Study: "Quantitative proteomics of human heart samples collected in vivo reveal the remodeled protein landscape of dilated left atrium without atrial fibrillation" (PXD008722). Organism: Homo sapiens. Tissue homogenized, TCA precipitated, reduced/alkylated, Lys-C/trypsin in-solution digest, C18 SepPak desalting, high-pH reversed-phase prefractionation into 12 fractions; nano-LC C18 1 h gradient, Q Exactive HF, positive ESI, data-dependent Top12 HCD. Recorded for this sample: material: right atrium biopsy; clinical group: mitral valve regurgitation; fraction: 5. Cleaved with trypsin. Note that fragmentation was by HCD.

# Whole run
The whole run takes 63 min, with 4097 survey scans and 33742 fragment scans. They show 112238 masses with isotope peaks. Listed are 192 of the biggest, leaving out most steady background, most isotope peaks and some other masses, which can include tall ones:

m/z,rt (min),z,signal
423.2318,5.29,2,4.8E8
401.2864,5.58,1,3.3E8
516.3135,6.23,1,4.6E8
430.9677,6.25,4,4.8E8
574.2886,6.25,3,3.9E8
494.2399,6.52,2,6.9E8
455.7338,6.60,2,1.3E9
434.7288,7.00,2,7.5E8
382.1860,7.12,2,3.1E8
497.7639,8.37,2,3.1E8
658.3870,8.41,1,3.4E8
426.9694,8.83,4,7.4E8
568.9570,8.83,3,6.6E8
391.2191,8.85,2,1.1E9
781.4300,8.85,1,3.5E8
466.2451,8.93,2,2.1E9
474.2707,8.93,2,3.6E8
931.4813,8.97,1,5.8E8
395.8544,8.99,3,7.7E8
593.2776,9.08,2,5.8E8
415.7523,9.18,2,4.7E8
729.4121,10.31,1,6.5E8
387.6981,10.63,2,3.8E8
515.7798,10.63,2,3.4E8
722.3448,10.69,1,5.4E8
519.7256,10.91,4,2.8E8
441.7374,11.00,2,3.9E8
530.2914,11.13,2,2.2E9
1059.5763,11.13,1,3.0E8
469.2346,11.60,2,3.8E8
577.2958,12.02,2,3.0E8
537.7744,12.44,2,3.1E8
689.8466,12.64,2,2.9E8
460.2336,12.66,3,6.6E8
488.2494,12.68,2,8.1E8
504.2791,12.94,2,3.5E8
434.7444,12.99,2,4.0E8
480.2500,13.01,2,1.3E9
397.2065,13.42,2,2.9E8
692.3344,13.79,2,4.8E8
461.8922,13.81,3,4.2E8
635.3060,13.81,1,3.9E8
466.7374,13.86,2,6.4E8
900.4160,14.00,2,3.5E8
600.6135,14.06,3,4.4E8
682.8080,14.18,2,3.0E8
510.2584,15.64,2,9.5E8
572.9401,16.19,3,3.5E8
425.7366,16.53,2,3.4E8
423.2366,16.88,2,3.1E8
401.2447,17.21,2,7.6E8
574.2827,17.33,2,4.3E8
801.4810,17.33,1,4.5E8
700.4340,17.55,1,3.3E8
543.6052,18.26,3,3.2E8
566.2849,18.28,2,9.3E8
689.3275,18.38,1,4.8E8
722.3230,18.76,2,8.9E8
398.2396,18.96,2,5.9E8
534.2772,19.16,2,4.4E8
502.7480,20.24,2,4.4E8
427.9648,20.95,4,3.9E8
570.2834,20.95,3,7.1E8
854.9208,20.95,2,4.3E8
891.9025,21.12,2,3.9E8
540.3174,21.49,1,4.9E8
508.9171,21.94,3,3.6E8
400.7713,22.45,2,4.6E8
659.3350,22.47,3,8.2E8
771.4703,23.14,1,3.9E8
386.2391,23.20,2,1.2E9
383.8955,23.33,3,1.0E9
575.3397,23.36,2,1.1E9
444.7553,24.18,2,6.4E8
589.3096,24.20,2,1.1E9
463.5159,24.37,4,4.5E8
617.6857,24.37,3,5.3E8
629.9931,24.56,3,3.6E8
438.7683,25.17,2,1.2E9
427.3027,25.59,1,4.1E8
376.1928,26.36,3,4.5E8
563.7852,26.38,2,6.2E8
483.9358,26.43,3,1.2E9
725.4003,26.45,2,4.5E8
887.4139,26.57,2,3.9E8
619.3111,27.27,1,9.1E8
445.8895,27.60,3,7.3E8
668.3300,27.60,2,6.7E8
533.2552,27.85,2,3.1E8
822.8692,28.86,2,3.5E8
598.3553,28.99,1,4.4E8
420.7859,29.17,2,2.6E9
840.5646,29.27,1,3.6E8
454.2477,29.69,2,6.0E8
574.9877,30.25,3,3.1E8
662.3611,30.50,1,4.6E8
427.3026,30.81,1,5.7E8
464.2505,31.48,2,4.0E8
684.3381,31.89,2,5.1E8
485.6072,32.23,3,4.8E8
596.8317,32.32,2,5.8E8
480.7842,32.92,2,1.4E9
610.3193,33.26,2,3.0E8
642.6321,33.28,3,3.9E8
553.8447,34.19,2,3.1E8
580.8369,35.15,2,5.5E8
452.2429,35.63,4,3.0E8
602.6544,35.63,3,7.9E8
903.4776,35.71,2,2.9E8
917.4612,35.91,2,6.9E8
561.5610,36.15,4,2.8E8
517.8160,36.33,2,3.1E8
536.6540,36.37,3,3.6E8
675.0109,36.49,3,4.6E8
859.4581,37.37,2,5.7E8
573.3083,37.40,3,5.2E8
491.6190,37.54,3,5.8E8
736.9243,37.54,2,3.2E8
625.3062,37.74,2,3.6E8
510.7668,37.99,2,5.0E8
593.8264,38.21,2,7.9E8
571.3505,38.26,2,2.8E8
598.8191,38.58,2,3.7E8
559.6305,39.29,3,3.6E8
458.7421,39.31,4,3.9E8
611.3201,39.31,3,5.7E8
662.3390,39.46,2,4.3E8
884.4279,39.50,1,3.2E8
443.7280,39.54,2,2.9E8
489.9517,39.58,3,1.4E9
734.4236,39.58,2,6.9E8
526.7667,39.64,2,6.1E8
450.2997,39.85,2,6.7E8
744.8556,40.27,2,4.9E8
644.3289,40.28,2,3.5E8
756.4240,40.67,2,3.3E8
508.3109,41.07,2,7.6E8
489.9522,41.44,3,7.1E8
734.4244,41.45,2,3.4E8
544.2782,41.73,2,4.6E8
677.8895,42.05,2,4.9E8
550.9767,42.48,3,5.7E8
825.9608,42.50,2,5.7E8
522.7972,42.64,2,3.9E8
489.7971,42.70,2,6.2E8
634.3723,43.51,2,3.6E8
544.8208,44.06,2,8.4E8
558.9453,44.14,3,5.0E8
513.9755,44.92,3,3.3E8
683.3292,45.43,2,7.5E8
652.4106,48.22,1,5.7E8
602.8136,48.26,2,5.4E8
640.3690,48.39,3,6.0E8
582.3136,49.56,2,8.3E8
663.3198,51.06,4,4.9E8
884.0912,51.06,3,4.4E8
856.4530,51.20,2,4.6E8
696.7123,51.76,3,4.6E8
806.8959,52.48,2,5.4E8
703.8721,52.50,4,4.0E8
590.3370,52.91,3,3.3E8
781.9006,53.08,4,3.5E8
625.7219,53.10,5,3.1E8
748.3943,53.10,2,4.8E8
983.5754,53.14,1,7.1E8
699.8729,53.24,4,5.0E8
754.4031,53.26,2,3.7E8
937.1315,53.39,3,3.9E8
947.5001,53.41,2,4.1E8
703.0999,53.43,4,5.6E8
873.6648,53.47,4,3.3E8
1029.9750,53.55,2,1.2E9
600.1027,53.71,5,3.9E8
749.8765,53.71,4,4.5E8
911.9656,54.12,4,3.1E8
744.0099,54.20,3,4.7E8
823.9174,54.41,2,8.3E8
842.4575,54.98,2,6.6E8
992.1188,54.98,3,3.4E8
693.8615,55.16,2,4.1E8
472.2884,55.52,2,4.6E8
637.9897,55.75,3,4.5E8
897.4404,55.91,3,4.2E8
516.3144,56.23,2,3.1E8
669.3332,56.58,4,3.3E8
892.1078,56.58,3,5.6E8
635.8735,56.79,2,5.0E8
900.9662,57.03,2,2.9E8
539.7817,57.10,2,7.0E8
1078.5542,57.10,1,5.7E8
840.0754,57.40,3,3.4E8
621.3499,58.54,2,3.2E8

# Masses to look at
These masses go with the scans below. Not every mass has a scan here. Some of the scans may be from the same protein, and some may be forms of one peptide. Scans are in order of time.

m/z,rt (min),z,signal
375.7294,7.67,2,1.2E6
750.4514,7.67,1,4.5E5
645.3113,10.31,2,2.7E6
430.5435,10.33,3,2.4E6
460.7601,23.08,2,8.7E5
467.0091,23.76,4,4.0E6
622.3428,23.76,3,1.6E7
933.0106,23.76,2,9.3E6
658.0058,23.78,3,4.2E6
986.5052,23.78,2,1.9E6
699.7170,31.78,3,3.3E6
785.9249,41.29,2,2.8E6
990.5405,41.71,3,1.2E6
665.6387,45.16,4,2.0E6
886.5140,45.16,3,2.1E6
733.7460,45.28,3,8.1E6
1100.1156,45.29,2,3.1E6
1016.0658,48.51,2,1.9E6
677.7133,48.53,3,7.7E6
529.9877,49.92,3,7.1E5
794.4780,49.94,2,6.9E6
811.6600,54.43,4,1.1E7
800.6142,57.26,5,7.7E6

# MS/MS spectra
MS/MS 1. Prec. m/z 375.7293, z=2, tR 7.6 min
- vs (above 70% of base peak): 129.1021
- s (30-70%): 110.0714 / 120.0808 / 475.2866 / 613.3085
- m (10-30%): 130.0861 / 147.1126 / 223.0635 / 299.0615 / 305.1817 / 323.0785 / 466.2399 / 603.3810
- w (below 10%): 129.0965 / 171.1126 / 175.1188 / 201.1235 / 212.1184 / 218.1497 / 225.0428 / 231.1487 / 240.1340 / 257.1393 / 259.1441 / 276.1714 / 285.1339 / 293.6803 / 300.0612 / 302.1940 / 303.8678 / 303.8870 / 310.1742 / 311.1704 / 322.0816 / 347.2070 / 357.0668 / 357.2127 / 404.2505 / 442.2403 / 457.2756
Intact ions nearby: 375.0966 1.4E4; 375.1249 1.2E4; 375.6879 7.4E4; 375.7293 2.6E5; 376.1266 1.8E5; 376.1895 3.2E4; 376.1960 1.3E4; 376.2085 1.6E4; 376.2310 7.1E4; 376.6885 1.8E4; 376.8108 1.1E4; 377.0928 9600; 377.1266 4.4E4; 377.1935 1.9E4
Match: FKAVSAK
Match confidence: high
Alternative assignments: -
Fragment ions: F immonium (120.0808), y1-H2O (129.1021), y1-NH3 (130.0861), y1 (147.1126), int AV (171.1126), y2-NH3 (201.1235), y2 (218.1497), b2-NH3 (259.1441), b2 (276.1714), y6-NH3²⁺ (293.6803), y6²⁺ (302.1940), y3 (305.1817), b3 (347.2070), y4 (404.2505), y5-H2O (457.2756), y5 (475.2866), y6 (603.3810)

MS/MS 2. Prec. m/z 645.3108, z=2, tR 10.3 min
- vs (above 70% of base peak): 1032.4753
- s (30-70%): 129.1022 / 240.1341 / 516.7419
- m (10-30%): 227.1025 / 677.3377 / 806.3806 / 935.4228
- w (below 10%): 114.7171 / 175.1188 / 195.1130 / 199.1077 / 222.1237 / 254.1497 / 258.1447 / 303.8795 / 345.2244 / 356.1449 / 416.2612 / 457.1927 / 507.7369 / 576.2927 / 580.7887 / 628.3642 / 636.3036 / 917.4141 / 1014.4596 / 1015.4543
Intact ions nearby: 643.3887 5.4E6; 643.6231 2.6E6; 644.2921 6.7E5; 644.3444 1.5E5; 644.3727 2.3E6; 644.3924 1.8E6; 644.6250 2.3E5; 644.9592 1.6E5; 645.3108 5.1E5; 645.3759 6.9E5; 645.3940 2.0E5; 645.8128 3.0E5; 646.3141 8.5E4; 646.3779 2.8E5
Match: EKPEETC(+57.02)AAVR
Match confidence: high
Alternative assignments: -
Fragment ions: y1 (175.1188), int PE-CO (199.1077), int PE (227.1025), b2-H2O (240.1341), b2 (258.1447), y3 (345.2244), int PEE (356.1449), y4 (416.2612), int PEET (457.1927), y9-H2O²⁺ (507.7369), y9²⁺ (516.7419), y5 (576.2927), y10²⁺ (580.7887), p-H2O²⁺ (636.3036), y6 (677.3377), y7 (806.3806), y8-H2O (917.4141), y8 (935.4228), y9-H2O (1014.4596), y9-NH3 (1015.4543), y9 (1032.4753)

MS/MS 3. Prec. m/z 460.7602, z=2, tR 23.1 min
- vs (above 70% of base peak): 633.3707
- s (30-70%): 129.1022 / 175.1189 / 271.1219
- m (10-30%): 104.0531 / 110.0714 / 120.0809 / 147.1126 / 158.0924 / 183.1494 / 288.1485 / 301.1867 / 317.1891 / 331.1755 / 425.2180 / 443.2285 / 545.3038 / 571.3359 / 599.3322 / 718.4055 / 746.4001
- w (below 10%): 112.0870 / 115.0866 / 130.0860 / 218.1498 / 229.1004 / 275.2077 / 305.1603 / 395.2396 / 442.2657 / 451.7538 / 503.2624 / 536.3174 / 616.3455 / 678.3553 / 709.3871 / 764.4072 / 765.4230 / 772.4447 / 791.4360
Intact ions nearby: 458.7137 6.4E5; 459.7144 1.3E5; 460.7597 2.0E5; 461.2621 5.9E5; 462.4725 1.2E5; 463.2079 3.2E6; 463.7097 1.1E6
Match: MRPTLFR
Match confidence: high
Alternative assignments: -
Fragment ions: M immonium (104.0531), R-NH3 immonium (112.0870), F immonium (120.0809), y1-NH3 (158.0924), y1 (175.1189), b2-NH3 (271.1219), b2 (288.1485), y2-NH3 (305.1603), y5²⁺ (317.1891), y6²⁺ (395.2396), p-H2O²⁺ (451.7538), y4 (536.3174), a5 (571.3359), b5 (599.3322), y5-NH3 (616.3455), y5 (633.3707), a6 (718.4055), b6 (746.4001), y6-NH3 (772.4447)

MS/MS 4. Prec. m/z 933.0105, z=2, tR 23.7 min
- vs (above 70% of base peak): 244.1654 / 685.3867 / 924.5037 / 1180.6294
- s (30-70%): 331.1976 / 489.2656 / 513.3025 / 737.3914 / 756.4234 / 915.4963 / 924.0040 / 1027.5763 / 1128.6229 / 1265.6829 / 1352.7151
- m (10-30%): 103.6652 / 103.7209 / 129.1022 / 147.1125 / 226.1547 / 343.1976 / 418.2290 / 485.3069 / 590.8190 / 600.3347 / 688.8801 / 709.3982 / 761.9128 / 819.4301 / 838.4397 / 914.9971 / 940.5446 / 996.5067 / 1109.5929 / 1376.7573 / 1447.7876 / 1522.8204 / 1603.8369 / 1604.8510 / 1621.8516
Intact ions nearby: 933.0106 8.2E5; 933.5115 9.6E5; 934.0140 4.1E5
Match: KVDGISHTSALAPVASSPK
Match confidence: high
Alternative assignments: -
Fragment ions: y1-H2O (129.1022), y1 (147.1125), y2-H2O (226.1547), y2 (244.1654), y3 (331.1976), b3 (343.1976), y4 (418.2290), a5 (485.3069), y5 (489.2656), b5 (513.3025), b12²⁺ (590.8190), b6 (600.3347), y7 (685.3867), b14²⁺ (688.8801), a7 (709.3982), b7 (737.3914), y8 (756.4234), y16²⁺ (761.9128), y17²⁺ (819.4301), b8 (838.4397), p-H2O²⁺ (924.0040), p-NH3²⁺ (924.5037), y10 (940.5446), b10 (996.5067), y11 (1027.5763), b11 (1109.5929), y12 (1128.6229), b12 (1180.6294), y13 (1265.6829), y14 (1352.7151), b14 (1376.7573), b15 (1447.7876), y16 (1522.8204), b17-H2O (1603.8369), b17-H2O isotope (1604.8510), b17 (1621.8516)

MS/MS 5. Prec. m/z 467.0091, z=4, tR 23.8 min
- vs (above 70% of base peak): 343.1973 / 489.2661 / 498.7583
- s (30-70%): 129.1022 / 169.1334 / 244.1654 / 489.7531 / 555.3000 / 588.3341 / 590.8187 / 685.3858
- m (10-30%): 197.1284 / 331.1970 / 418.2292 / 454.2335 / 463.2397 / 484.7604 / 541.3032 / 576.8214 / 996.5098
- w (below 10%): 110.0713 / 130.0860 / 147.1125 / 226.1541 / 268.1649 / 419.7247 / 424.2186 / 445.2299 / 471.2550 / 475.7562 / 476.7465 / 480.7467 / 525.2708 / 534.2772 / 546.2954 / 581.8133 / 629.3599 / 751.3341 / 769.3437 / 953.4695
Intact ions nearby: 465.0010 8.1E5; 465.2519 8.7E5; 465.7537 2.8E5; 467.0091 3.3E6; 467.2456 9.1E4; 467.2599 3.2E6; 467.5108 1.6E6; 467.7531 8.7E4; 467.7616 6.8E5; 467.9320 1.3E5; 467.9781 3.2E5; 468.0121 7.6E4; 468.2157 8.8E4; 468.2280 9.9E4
The same neutral mass as scan 4, in a different charge state and at about the same time. Recurring here: scan 4's b10, b12²⁺, y1, y2, y3, y4, y5 and y7.
Match: KVDGISHTSALAPVASSPK
Match confidence: high
Alternative assignments: -
Fragment ions: H immonium (110.0713), y1-H2O (129.1022), y1-NH3 (130.0860), y1 (147.1125), int PV-CO (169.1334), int PV (197.1284), y2-H2O (226.1541), y2 (244.1654), int APV (268.1649), y3 (331.1970), b3 (343.1973), y4 (418.2292), b8²⁺ (419.7247), b9-H2O²⁺ (454.2335), b9²⁺ (463.2397), y5-H2O (471.2550), y5 (489.2661), b10-H2O²⁺ (489.7531), b10²⁺ (498.7583), b11-H2O²⁺ (546.2954), b11²⁺ (555.3000), b12-H2O²⁺ (581.8133), y6 (588.3341), b12²⁺ (590.8187), y7 (685.3858), b10 (996.5098)

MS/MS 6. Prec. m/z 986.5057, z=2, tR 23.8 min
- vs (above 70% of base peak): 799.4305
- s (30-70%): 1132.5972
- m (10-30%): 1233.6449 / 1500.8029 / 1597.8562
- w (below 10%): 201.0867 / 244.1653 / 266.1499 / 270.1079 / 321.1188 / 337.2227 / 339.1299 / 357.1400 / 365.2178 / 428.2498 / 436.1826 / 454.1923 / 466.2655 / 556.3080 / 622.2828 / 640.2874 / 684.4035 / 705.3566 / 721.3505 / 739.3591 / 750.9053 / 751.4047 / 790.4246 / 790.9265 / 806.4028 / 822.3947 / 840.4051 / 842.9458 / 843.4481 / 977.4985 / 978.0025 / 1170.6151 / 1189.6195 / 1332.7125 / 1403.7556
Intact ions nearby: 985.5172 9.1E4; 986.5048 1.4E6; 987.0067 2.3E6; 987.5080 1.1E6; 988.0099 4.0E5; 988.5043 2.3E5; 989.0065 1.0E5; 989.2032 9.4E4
Match: EASSPPAVTPSTYKGAPSPK
Match confidence: high
Alternative assignments: -
Fragment ions: b2 (201.0867), y2 (244.1653), int PPA (266.1499), b3-H2O (270.1079), b4-H2O (357.1400), int PPAV (365.2178), y4 (428.2498), b5-H2O (454.1923), int PPAVT (466.2655), y6 (556.3080), b7-H2O (622.2828), b7 (640.2874), y7 (684.4035), b8-H2O (721.3505), b8 (739.3591), y15²⁺ (750.9053), y15²⁺ isotope (751.4047), y16-H2O²⁺ (790.4246), y16-H2O²⁺ isotope (790.9265), y16²⁺ (799.4305), b9-H2O (822.3947), b9 (840.4051), y17²⁺ (842.9458), y17²⁺ isotope (843.4481), p-H2O²⁺ (977.4985), p-H2O²⁺ isotope (978.0025), y11 (1132.5972), y12 (1233.6449), y13 (1332.7125), y14 (1403.7556), y15 (1500.8029), y16 (1597.8562)

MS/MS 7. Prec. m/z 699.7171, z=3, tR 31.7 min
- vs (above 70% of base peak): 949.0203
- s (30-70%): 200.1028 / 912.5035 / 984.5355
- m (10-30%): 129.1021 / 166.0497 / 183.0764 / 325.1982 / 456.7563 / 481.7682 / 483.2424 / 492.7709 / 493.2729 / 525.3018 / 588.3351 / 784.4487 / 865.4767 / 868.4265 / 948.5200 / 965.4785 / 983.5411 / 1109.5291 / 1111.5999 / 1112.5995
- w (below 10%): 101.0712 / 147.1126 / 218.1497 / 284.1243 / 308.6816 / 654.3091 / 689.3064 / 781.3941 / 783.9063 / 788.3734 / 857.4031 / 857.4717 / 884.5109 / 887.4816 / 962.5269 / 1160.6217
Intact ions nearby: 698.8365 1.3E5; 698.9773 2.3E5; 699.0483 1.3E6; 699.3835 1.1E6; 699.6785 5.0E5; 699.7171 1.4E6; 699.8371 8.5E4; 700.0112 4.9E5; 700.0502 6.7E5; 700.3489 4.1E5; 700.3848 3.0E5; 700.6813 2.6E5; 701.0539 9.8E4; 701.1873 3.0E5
Match: GGPATPSLKGAPTPPAATPPSPK
Match confidence: fairly high
Alternative assignments: -
Fragment ions: y1-H2O (129.1021), y1 (147.1126), y10²⁺ (481.7682), y5 (525.3018), y18²⁺ (857.4717), y9 (865.4767), y10 (962.5269), y21-NH3²⁺ (983.5411), y12 (1160.6217)

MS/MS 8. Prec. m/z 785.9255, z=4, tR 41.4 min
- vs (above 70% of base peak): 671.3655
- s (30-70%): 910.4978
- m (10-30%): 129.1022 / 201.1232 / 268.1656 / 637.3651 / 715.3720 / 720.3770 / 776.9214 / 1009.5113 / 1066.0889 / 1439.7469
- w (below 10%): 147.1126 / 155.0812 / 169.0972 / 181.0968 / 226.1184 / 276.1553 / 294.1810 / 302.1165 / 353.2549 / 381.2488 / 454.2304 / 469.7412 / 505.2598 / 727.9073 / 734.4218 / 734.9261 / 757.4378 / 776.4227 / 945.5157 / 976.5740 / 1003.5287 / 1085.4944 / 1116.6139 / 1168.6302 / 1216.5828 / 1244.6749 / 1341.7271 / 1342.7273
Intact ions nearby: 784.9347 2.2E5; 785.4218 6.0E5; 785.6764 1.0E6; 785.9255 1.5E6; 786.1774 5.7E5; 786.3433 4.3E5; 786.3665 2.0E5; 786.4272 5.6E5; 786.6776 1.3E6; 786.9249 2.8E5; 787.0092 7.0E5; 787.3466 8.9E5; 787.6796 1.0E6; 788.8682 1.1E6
Match: KAPATPAPM(+15.99)GAPTLPAVIPSSPKEVPATPSSR with an M+1 precursor
Match confidence: fairly high
Alternative assignments: -
Fragment ions: int GAP (226.1184), int PAV (268.1656), int PM(+15.99)G (302.1165), int LPAV (381.2488), int PATPS (454.2304), b10²⁺ (469.7412), b11²⁺ (505.2598), b7 (637.3651), y7 (715.3720), y14²⁺ (720.3770), b8 (734.4218), y15²⁺ (776.9214), y18²⁺ (910.4978), b11-CH4SO (945.5157), b11 (1009.5113), y21²⁺ (1066.0889), y11 (1168.6302), y14 (1439.7469)

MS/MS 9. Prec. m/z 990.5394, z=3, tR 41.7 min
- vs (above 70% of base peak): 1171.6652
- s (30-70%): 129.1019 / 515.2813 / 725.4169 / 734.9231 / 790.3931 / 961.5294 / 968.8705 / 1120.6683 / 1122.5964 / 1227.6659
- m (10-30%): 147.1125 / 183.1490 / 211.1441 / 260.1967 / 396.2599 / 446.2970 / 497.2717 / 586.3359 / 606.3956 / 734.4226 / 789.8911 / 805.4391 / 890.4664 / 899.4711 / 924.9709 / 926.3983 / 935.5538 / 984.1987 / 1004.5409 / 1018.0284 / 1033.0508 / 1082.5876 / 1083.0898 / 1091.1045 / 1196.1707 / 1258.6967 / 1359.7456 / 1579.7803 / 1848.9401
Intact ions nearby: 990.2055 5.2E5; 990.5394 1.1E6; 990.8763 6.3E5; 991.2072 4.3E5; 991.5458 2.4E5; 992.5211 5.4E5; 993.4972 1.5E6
Match: KSLGEPLPIGKPASSM(+15.99)TSPLGVNSSASVIK with an M+1 precursor
Match confidence: fairly high
Alternative assignments: -
Fragment ions: y1-H2O (129.1019), y1 (147.1125), int PL-CO (183.1490), int PL (211.1441), y2 (260.1967), int PIGK (396.2599), y4 (446.2970), b5-H2O (497.2717), b5 (515.2813), y12²⁺ (586.3359), int PLPIGK (606.3956), b7 (725.4169), y8 (805.4391), b18-H2O²⁺ (890.4664), b18²⁺ (899.4711), y19²⁺ (924.9709), b9 (935.5538), y10 (961.5294), p-CH4SO³⁺ (968.8705), p-H2O³⁺ (984.1987), b20²⁺ (1004.5409), b21²⁺ (1033.0508), b22²⁺ (1082.5876), b22²⁺ isotope (1083.0898), b11 (1120.6683), y23²⁺ (1122.5964), y12 (1171.6652), y25²⁺ (1227.6659), y13 (1258.6967), y14 (1359.7456), y19 (1848.9401)

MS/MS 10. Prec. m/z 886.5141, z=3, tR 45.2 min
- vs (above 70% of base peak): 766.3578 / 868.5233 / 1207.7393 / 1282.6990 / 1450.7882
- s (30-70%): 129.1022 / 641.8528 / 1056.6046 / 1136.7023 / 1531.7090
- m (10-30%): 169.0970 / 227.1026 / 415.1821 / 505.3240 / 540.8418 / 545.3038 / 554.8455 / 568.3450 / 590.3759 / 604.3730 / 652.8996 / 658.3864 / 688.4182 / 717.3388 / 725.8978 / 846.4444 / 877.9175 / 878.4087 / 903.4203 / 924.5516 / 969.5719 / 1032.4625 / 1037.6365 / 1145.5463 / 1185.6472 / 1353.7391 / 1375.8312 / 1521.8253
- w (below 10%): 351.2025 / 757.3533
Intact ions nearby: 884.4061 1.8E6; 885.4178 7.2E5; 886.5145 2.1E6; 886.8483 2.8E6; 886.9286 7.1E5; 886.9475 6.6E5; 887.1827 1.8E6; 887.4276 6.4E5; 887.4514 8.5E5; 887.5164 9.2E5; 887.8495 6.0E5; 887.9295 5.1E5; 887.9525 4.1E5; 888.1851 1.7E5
Match: KGPTALKEVLVAPAPESTPIITAPTR
Match confidence: high
Alternative assignments: -
Fragment ions: b2-NH3 (169.0970), int PE (227.1026), int PEST (415.1821), y5 (545.3038), b6 (568.3450), b12²⁺ (604.3730), y12²⁺ (641.8528), b13²⁺ (652.8996), y6 (658.3864), b14²⁺ (688.4182), y14²⁺ (725.8978), y8 (868.5233), b9 (924.5516), y9 (969.5719), b10 (1037.6365), y10 (1056.6046), b11 (1136.7023), y11 (1185.6472), b12 (1207.7393), y12 (1282.6990), y13 (1353.7391), b14 (1375.8312), y14 (1450.7882), y15 (1521.8253)

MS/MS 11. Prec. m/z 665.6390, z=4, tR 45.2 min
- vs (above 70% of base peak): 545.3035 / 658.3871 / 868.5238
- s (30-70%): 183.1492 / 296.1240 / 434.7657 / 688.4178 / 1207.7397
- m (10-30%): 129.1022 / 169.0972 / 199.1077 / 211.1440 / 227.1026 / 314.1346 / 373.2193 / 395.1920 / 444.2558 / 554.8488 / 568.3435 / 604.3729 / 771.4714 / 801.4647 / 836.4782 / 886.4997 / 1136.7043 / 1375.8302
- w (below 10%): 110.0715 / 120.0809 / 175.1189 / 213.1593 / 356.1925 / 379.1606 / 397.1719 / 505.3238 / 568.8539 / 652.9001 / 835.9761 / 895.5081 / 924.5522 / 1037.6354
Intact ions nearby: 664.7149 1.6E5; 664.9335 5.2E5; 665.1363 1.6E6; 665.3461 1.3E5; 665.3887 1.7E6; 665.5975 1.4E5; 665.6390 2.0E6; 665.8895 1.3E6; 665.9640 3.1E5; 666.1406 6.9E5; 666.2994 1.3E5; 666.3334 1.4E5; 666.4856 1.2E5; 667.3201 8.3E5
Match: KGPTALKEVLVAPAPESTPIITAPTR with an M+2 precursor
Match confidence: high
Alternative assignments: -
Fragment ions: b2-NH3 (169.0972), y1 (175.1189), int PI-CO (183.1492), int PT (199.1077), int PI (211.1440), int VL (213.1593), int PE (227.1026), int PES-H2O (296.1240), int PES (314.1346), y3-NH3 (356.1925), y3 (373.2193), int PAPE (395.1920), y8²⁺ (434.7657), y4 (444.2558), y5 (545.3035), b6 (568.3435), b11²⁺ (568.8539), b12²⁺ (604.3729), b13²⁺ (652.9001), y6 (658.3871), b14²⁺ (688.4178), y7 (771.4714), b16²⁺ (801.4647), b17-H2O²⁺ (835.9761), b17-H2O²⁺ isotope (836.4782), y8 (868.5238), b18-H2O²⁺ (886.4997), b18²⁺ (895.5081), b9 (924.5522), b10 (1037.6354), b11 (1136.7043), b12 (1207.7397), b14 (1375.8302)

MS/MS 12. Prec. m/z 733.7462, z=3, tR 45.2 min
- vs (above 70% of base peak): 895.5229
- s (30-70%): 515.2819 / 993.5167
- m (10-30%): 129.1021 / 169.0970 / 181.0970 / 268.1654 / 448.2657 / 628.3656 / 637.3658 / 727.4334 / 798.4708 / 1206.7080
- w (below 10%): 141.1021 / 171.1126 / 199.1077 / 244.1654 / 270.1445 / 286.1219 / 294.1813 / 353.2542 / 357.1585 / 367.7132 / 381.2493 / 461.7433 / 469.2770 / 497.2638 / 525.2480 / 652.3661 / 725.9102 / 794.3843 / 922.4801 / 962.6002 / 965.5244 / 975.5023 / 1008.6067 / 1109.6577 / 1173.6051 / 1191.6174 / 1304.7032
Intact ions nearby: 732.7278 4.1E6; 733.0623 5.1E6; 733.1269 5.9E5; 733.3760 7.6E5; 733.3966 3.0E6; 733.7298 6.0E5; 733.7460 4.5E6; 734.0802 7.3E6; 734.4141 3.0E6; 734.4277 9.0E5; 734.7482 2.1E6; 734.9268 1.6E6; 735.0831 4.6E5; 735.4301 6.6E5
Match: KAPATPAPMGAPTLPAVIPSSPK
Match confidence: high
Alternative assignments: -
Fragment ions: y1-H2O (129.1021), int AP-CO (141.1021), int AP (169.0970), int AV (171.1126), int TP-H2O (181.0970), int TP (199.1077), y2 (244.1654), int PAV (268.1654), int PAT (270.1445), int PMG (286.1219), int APMG (357.1585), b8²⁺ (367.7132), int LPAV (381.2493), y9²⁺ (448.2657), b10²⁺ (461.7433), b5 (469.2770), b11²⁺ (497.2638), y5 (515.2819), int PAPMGA (525.2480), y6 (628.3656), b7 (637.3658), y7 (727.4334), y8 (798.4708), y9 (895.5229), b10 (922.4801), a11 (965.5244), b11-H2O (975.5023), b11 (993.5167), y10 (1008.6067), y11 (1109.6577), b13-H2O (1173.6051), b13 (1191.6174), y12 (1206.7080), b14 (1304.7032)

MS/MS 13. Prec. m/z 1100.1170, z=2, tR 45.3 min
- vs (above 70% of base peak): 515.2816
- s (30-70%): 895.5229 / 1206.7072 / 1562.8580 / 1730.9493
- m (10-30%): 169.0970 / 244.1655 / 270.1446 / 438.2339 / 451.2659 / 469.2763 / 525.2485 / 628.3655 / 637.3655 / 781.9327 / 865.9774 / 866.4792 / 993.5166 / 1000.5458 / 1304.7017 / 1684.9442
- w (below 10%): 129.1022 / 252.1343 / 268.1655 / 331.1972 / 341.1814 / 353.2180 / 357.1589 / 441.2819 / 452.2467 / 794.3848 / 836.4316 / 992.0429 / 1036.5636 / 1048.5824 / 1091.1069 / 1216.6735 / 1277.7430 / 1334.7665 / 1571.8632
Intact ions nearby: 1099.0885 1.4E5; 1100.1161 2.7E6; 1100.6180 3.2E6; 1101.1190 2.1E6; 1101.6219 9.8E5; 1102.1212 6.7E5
The same neutral mass as scan 12, at another charge and at about the same time. Recurring here: scan 12's b7, b11, b14, y2, y5, y6, y9 and y12.
Match: KAPATPAPMGAPTLPAVIPSSPK
Match confidence: high
Alternative assignments: -
Fragment ions: y1-H2O (129.1022), int AP (169.0970), y2 (244.1655), int PAT-H2O (252.1343), int PAV (268.1655), int PAT (270.1446), y3 (331.1972), int APAT (341.1814), int APMG (357.1589), int PATPA (438.2339), a5 (441.2819), b5-H2O (451.2659), b5-NH3 (452.2467), b5 (469.2763), y5 (515.2816), int PAPMGA (525.2485), y6 (628.3655), b7 (637.3655), y16²⁺ (781.9327), y18²⁺ (865.9774), y18²⁺ isotope (866.4792), y9 (895.5229), b11 (993.5166), y21²⁺ (1000.5458), p-H2O²⁺ (1091.1069), y12 (1206.7072), y13 (1277.7430), b14 (1304.7017), y14 (1334.7665), y16 (1562.8580), b17 (1571.8632), b18 (1684.9442), y18 (1730.9493)

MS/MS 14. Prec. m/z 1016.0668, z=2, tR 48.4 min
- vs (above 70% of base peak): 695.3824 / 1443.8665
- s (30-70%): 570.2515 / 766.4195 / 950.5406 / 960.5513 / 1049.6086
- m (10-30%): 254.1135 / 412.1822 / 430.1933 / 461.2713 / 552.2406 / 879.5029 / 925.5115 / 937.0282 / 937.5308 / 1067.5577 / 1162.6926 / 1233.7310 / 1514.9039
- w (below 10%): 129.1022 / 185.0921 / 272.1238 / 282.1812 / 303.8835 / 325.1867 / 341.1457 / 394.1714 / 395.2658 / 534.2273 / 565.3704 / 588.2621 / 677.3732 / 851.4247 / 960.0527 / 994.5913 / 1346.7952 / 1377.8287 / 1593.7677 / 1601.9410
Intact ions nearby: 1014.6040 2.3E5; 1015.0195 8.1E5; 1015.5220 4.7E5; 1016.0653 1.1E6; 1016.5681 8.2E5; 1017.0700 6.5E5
Match: GTPSSSAPLALVALAPHSVQK
Match confidence: high
Alternative assignments: -
Fragment ions: y1-H2O (129.1022), int PS (185.0921), int PSS-H2O (254.1135), int PSS (272.1238), int APL (282.1812), int PLAL (395.2658), b5-H2O (412.1822), b5 (430.1933), y4 (461.2713), int PLALVA (565.3704), b7-H2O (570.2515), b7 (588.2621), y6-H2O (677.3732), y6 (695.3824), y7 (766.4195), b10-H2O (851.4247), y8 (879.5029), y19²⁺ (937.0282), y19²⁺ isotope (937.5308), y9 (950.5406), y10 (1049.6086), y11 (1162.6926), y12 (1233.7310), y14 (1443.8665), y15 (1514.9039), y16 (1601.9410)

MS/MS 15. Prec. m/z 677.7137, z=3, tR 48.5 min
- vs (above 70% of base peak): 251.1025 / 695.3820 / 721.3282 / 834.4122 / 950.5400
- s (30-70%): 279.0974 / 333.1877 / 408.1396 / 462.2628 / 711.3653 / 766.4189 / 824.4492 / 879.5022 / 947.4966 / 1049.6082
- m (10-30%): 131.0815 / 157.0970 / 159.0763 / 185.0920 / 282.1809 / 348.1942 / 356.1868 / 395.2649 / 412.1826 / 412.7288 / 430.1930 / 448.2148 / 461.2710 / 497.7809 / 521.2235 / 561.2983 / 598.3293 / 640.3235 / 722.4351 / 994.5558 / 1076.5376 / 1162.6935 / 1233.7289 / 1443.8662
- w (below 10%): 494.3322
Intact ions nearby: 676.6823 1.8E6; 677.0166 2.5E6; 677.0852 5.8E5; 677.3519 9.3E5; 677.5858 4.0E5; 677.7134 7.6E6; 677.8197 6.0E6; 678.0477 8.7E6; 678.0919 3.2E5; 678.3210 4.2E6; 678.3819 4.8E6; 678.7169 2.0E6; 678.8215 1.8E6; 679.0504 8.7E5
Same neutral mass as scan 14, at another charge and at about the same time. Shared peaks include scan 14's y6, y7, y8, y9, y10, y11, y12 and y14.
Match: GTPSSSAPLALVALAPHSVQK
Match confidence: high
Alternative assignments: -
Fragment ions: a2 (131.0815), b2 (159.0763), int APL (282.1809), y6²⁺ (348.1942), int PLAL (395.2649), b5-H2O (412.1826), b5 (430.1930), y4 (461.2710), int PLALV (494.3322), y5 (598.3293), y6 (695.3820), y14²⁺ (722.4351), y7 (766.4189), y8 (879.5022), y9 (950.5400), y10 (1049.6082), y11 (1162.6935), y12 (1233.7289), y14 (1443.8662)
Looks chimeric with: DYELLC(+57.02)LDGTR/2 at m/z 677.82, with b2 (279.0974), y3 (333.1877), b3 (408.1396), y4 (448.2148), b4 (521.2235), y5 (561.2983), y6 (721.3282), y7 (834.4122), y8 (947.4966), y9 (1076.5376)

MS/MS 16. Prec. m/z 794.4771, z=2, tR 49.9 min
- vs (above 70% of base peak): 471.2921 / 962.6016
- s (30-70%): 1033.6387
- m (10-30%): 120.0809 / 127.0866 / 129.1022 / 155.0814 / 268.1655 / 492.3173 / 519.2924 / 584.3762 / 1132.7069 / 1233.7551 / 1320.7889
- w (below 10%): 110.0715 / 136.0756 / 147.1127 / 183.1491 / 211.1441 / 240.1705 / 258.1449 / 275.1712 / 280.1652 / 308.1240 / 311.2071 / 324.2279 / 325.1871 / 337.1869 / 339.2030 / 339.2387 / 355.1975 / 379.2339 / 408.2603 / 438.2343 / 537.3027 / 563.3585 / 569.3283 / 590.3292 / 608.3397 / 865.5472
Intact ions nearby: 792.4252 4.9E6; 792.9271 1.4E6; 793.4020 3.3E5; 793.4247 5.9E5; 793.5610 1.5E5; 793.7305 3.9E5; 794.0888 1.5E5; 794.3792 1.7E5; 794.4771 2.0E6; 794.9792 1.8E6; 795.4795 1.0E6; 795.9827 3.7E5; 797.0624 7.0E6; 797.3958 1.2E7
Match: GPLSTVAPAPLLPVQK
Match confidence: high
Alternative assignments: -
Fragment ions: a2 (127.0866), y1-H2O (129.1022), y1 (147.1127), b2 (155.0814), int PL-CO (183.1491), int PL (211.1441), a3 (240.1705), y2-NH3 (258.1449), b3 (268.1655), y2 (275.1712), int PLL (324.2279), int PVQ (325.1871), b4-H2O (337.1869), int VAPA (339.2030), b4 (355.1975), int PAPL (379.2339), b5-H2O (438.2343), y4 (471.2921), int PAPLL (492.3173), b6-H2O (537.3027), int PLSTVA (569.3283), y5 (584.3762), b7-H2O (608.3397), y8 (865.5472), y9 (962.6016), y10 (1033.6387), y11 (1132.7069), y12 (1233.7551), y13 (1320.7889)

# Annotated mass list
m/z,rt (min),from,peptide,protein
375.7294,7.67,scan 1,FKAVSAK,OTUB1
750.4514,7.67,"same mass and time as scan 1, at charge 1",FKAVSAK,OTUB1
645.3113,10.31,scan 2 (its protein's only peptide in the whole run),EKPEETC(+57.02)AAVR,CTNNA3 (rests on one peptide)
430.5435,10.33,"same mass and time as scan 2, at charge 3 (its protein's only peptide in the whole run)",EKPEETC(+57.02)AAVR,CTNNA3 (rests on one peptide)
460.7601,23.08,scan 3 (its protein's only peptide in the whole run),MRPTLFR,GGA1 (rests on one peptide)
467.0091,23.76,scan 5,KVDGISHTSALAPVASSPK,NACA
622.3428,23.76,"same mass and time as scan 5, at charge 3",KVDGISHTSALAPVASSPK,NACA
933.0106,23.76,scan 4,KVDGISHTSALAPVASSPK,NACA
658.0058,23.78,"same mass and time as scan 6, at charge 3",EASSPPAVTPSTYKGAPSPK,NACA
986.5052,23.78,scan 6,EASSPPAVTPSTYKGAPSPK,NACA
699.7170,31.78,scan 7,GGPATPSLKGAPTPPAATPPSPK,NACA
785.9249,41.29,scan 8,KAPATPAPM(+15.99)GAPTLPAVIPSSPKEVPATPSSR with an M+1 precursor,NACA
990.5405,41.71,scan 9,KSLGEPLPIGKPASSM(+15.99)TSPLGVNSSASVIK with an M+1 precursor,NACA
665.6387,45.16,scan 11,KGPTALKEVLVAPAPESTPIITAPTR with an M+2 precursor,NACA
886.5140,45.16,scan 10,KGPTALKEVLVAPAPESTPIITAPTR,NACA
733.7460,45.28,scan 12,KAPATPAPMGAPTLPAVIPSSPK,NACA
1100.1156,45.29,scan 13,KAPATPAPMGAPTLPAVIPSSPK,NACA
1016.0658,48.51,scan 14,GTPSSSAPLALVALAPHSVQK,NACA
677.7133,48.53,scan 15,GTPSSSAPLALVALAPHSVQK,NACA
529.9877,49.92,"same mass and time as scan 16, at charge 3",GPLSTVAPAPLLPVQK,NACA
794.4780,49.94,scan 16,GPLSTVAPAPLLPVQK,NACA
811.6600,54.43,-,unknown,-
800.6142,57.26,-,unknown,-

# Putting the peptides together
- Scans 4, 5, 6, 7, 8, 9, 10, 11, 12, 13, 14, 15 and 16: 9 peptides of Nascent polypeptide-associated complex subunit alpha, muscle-specific form (NACA, E9PAV3). These scans cover residues 129-149, 593-622, 750-768, 1069-1091, 1492-1523, 1578-1597, 1676-1701 and 1728-1743 of its 2078 residues.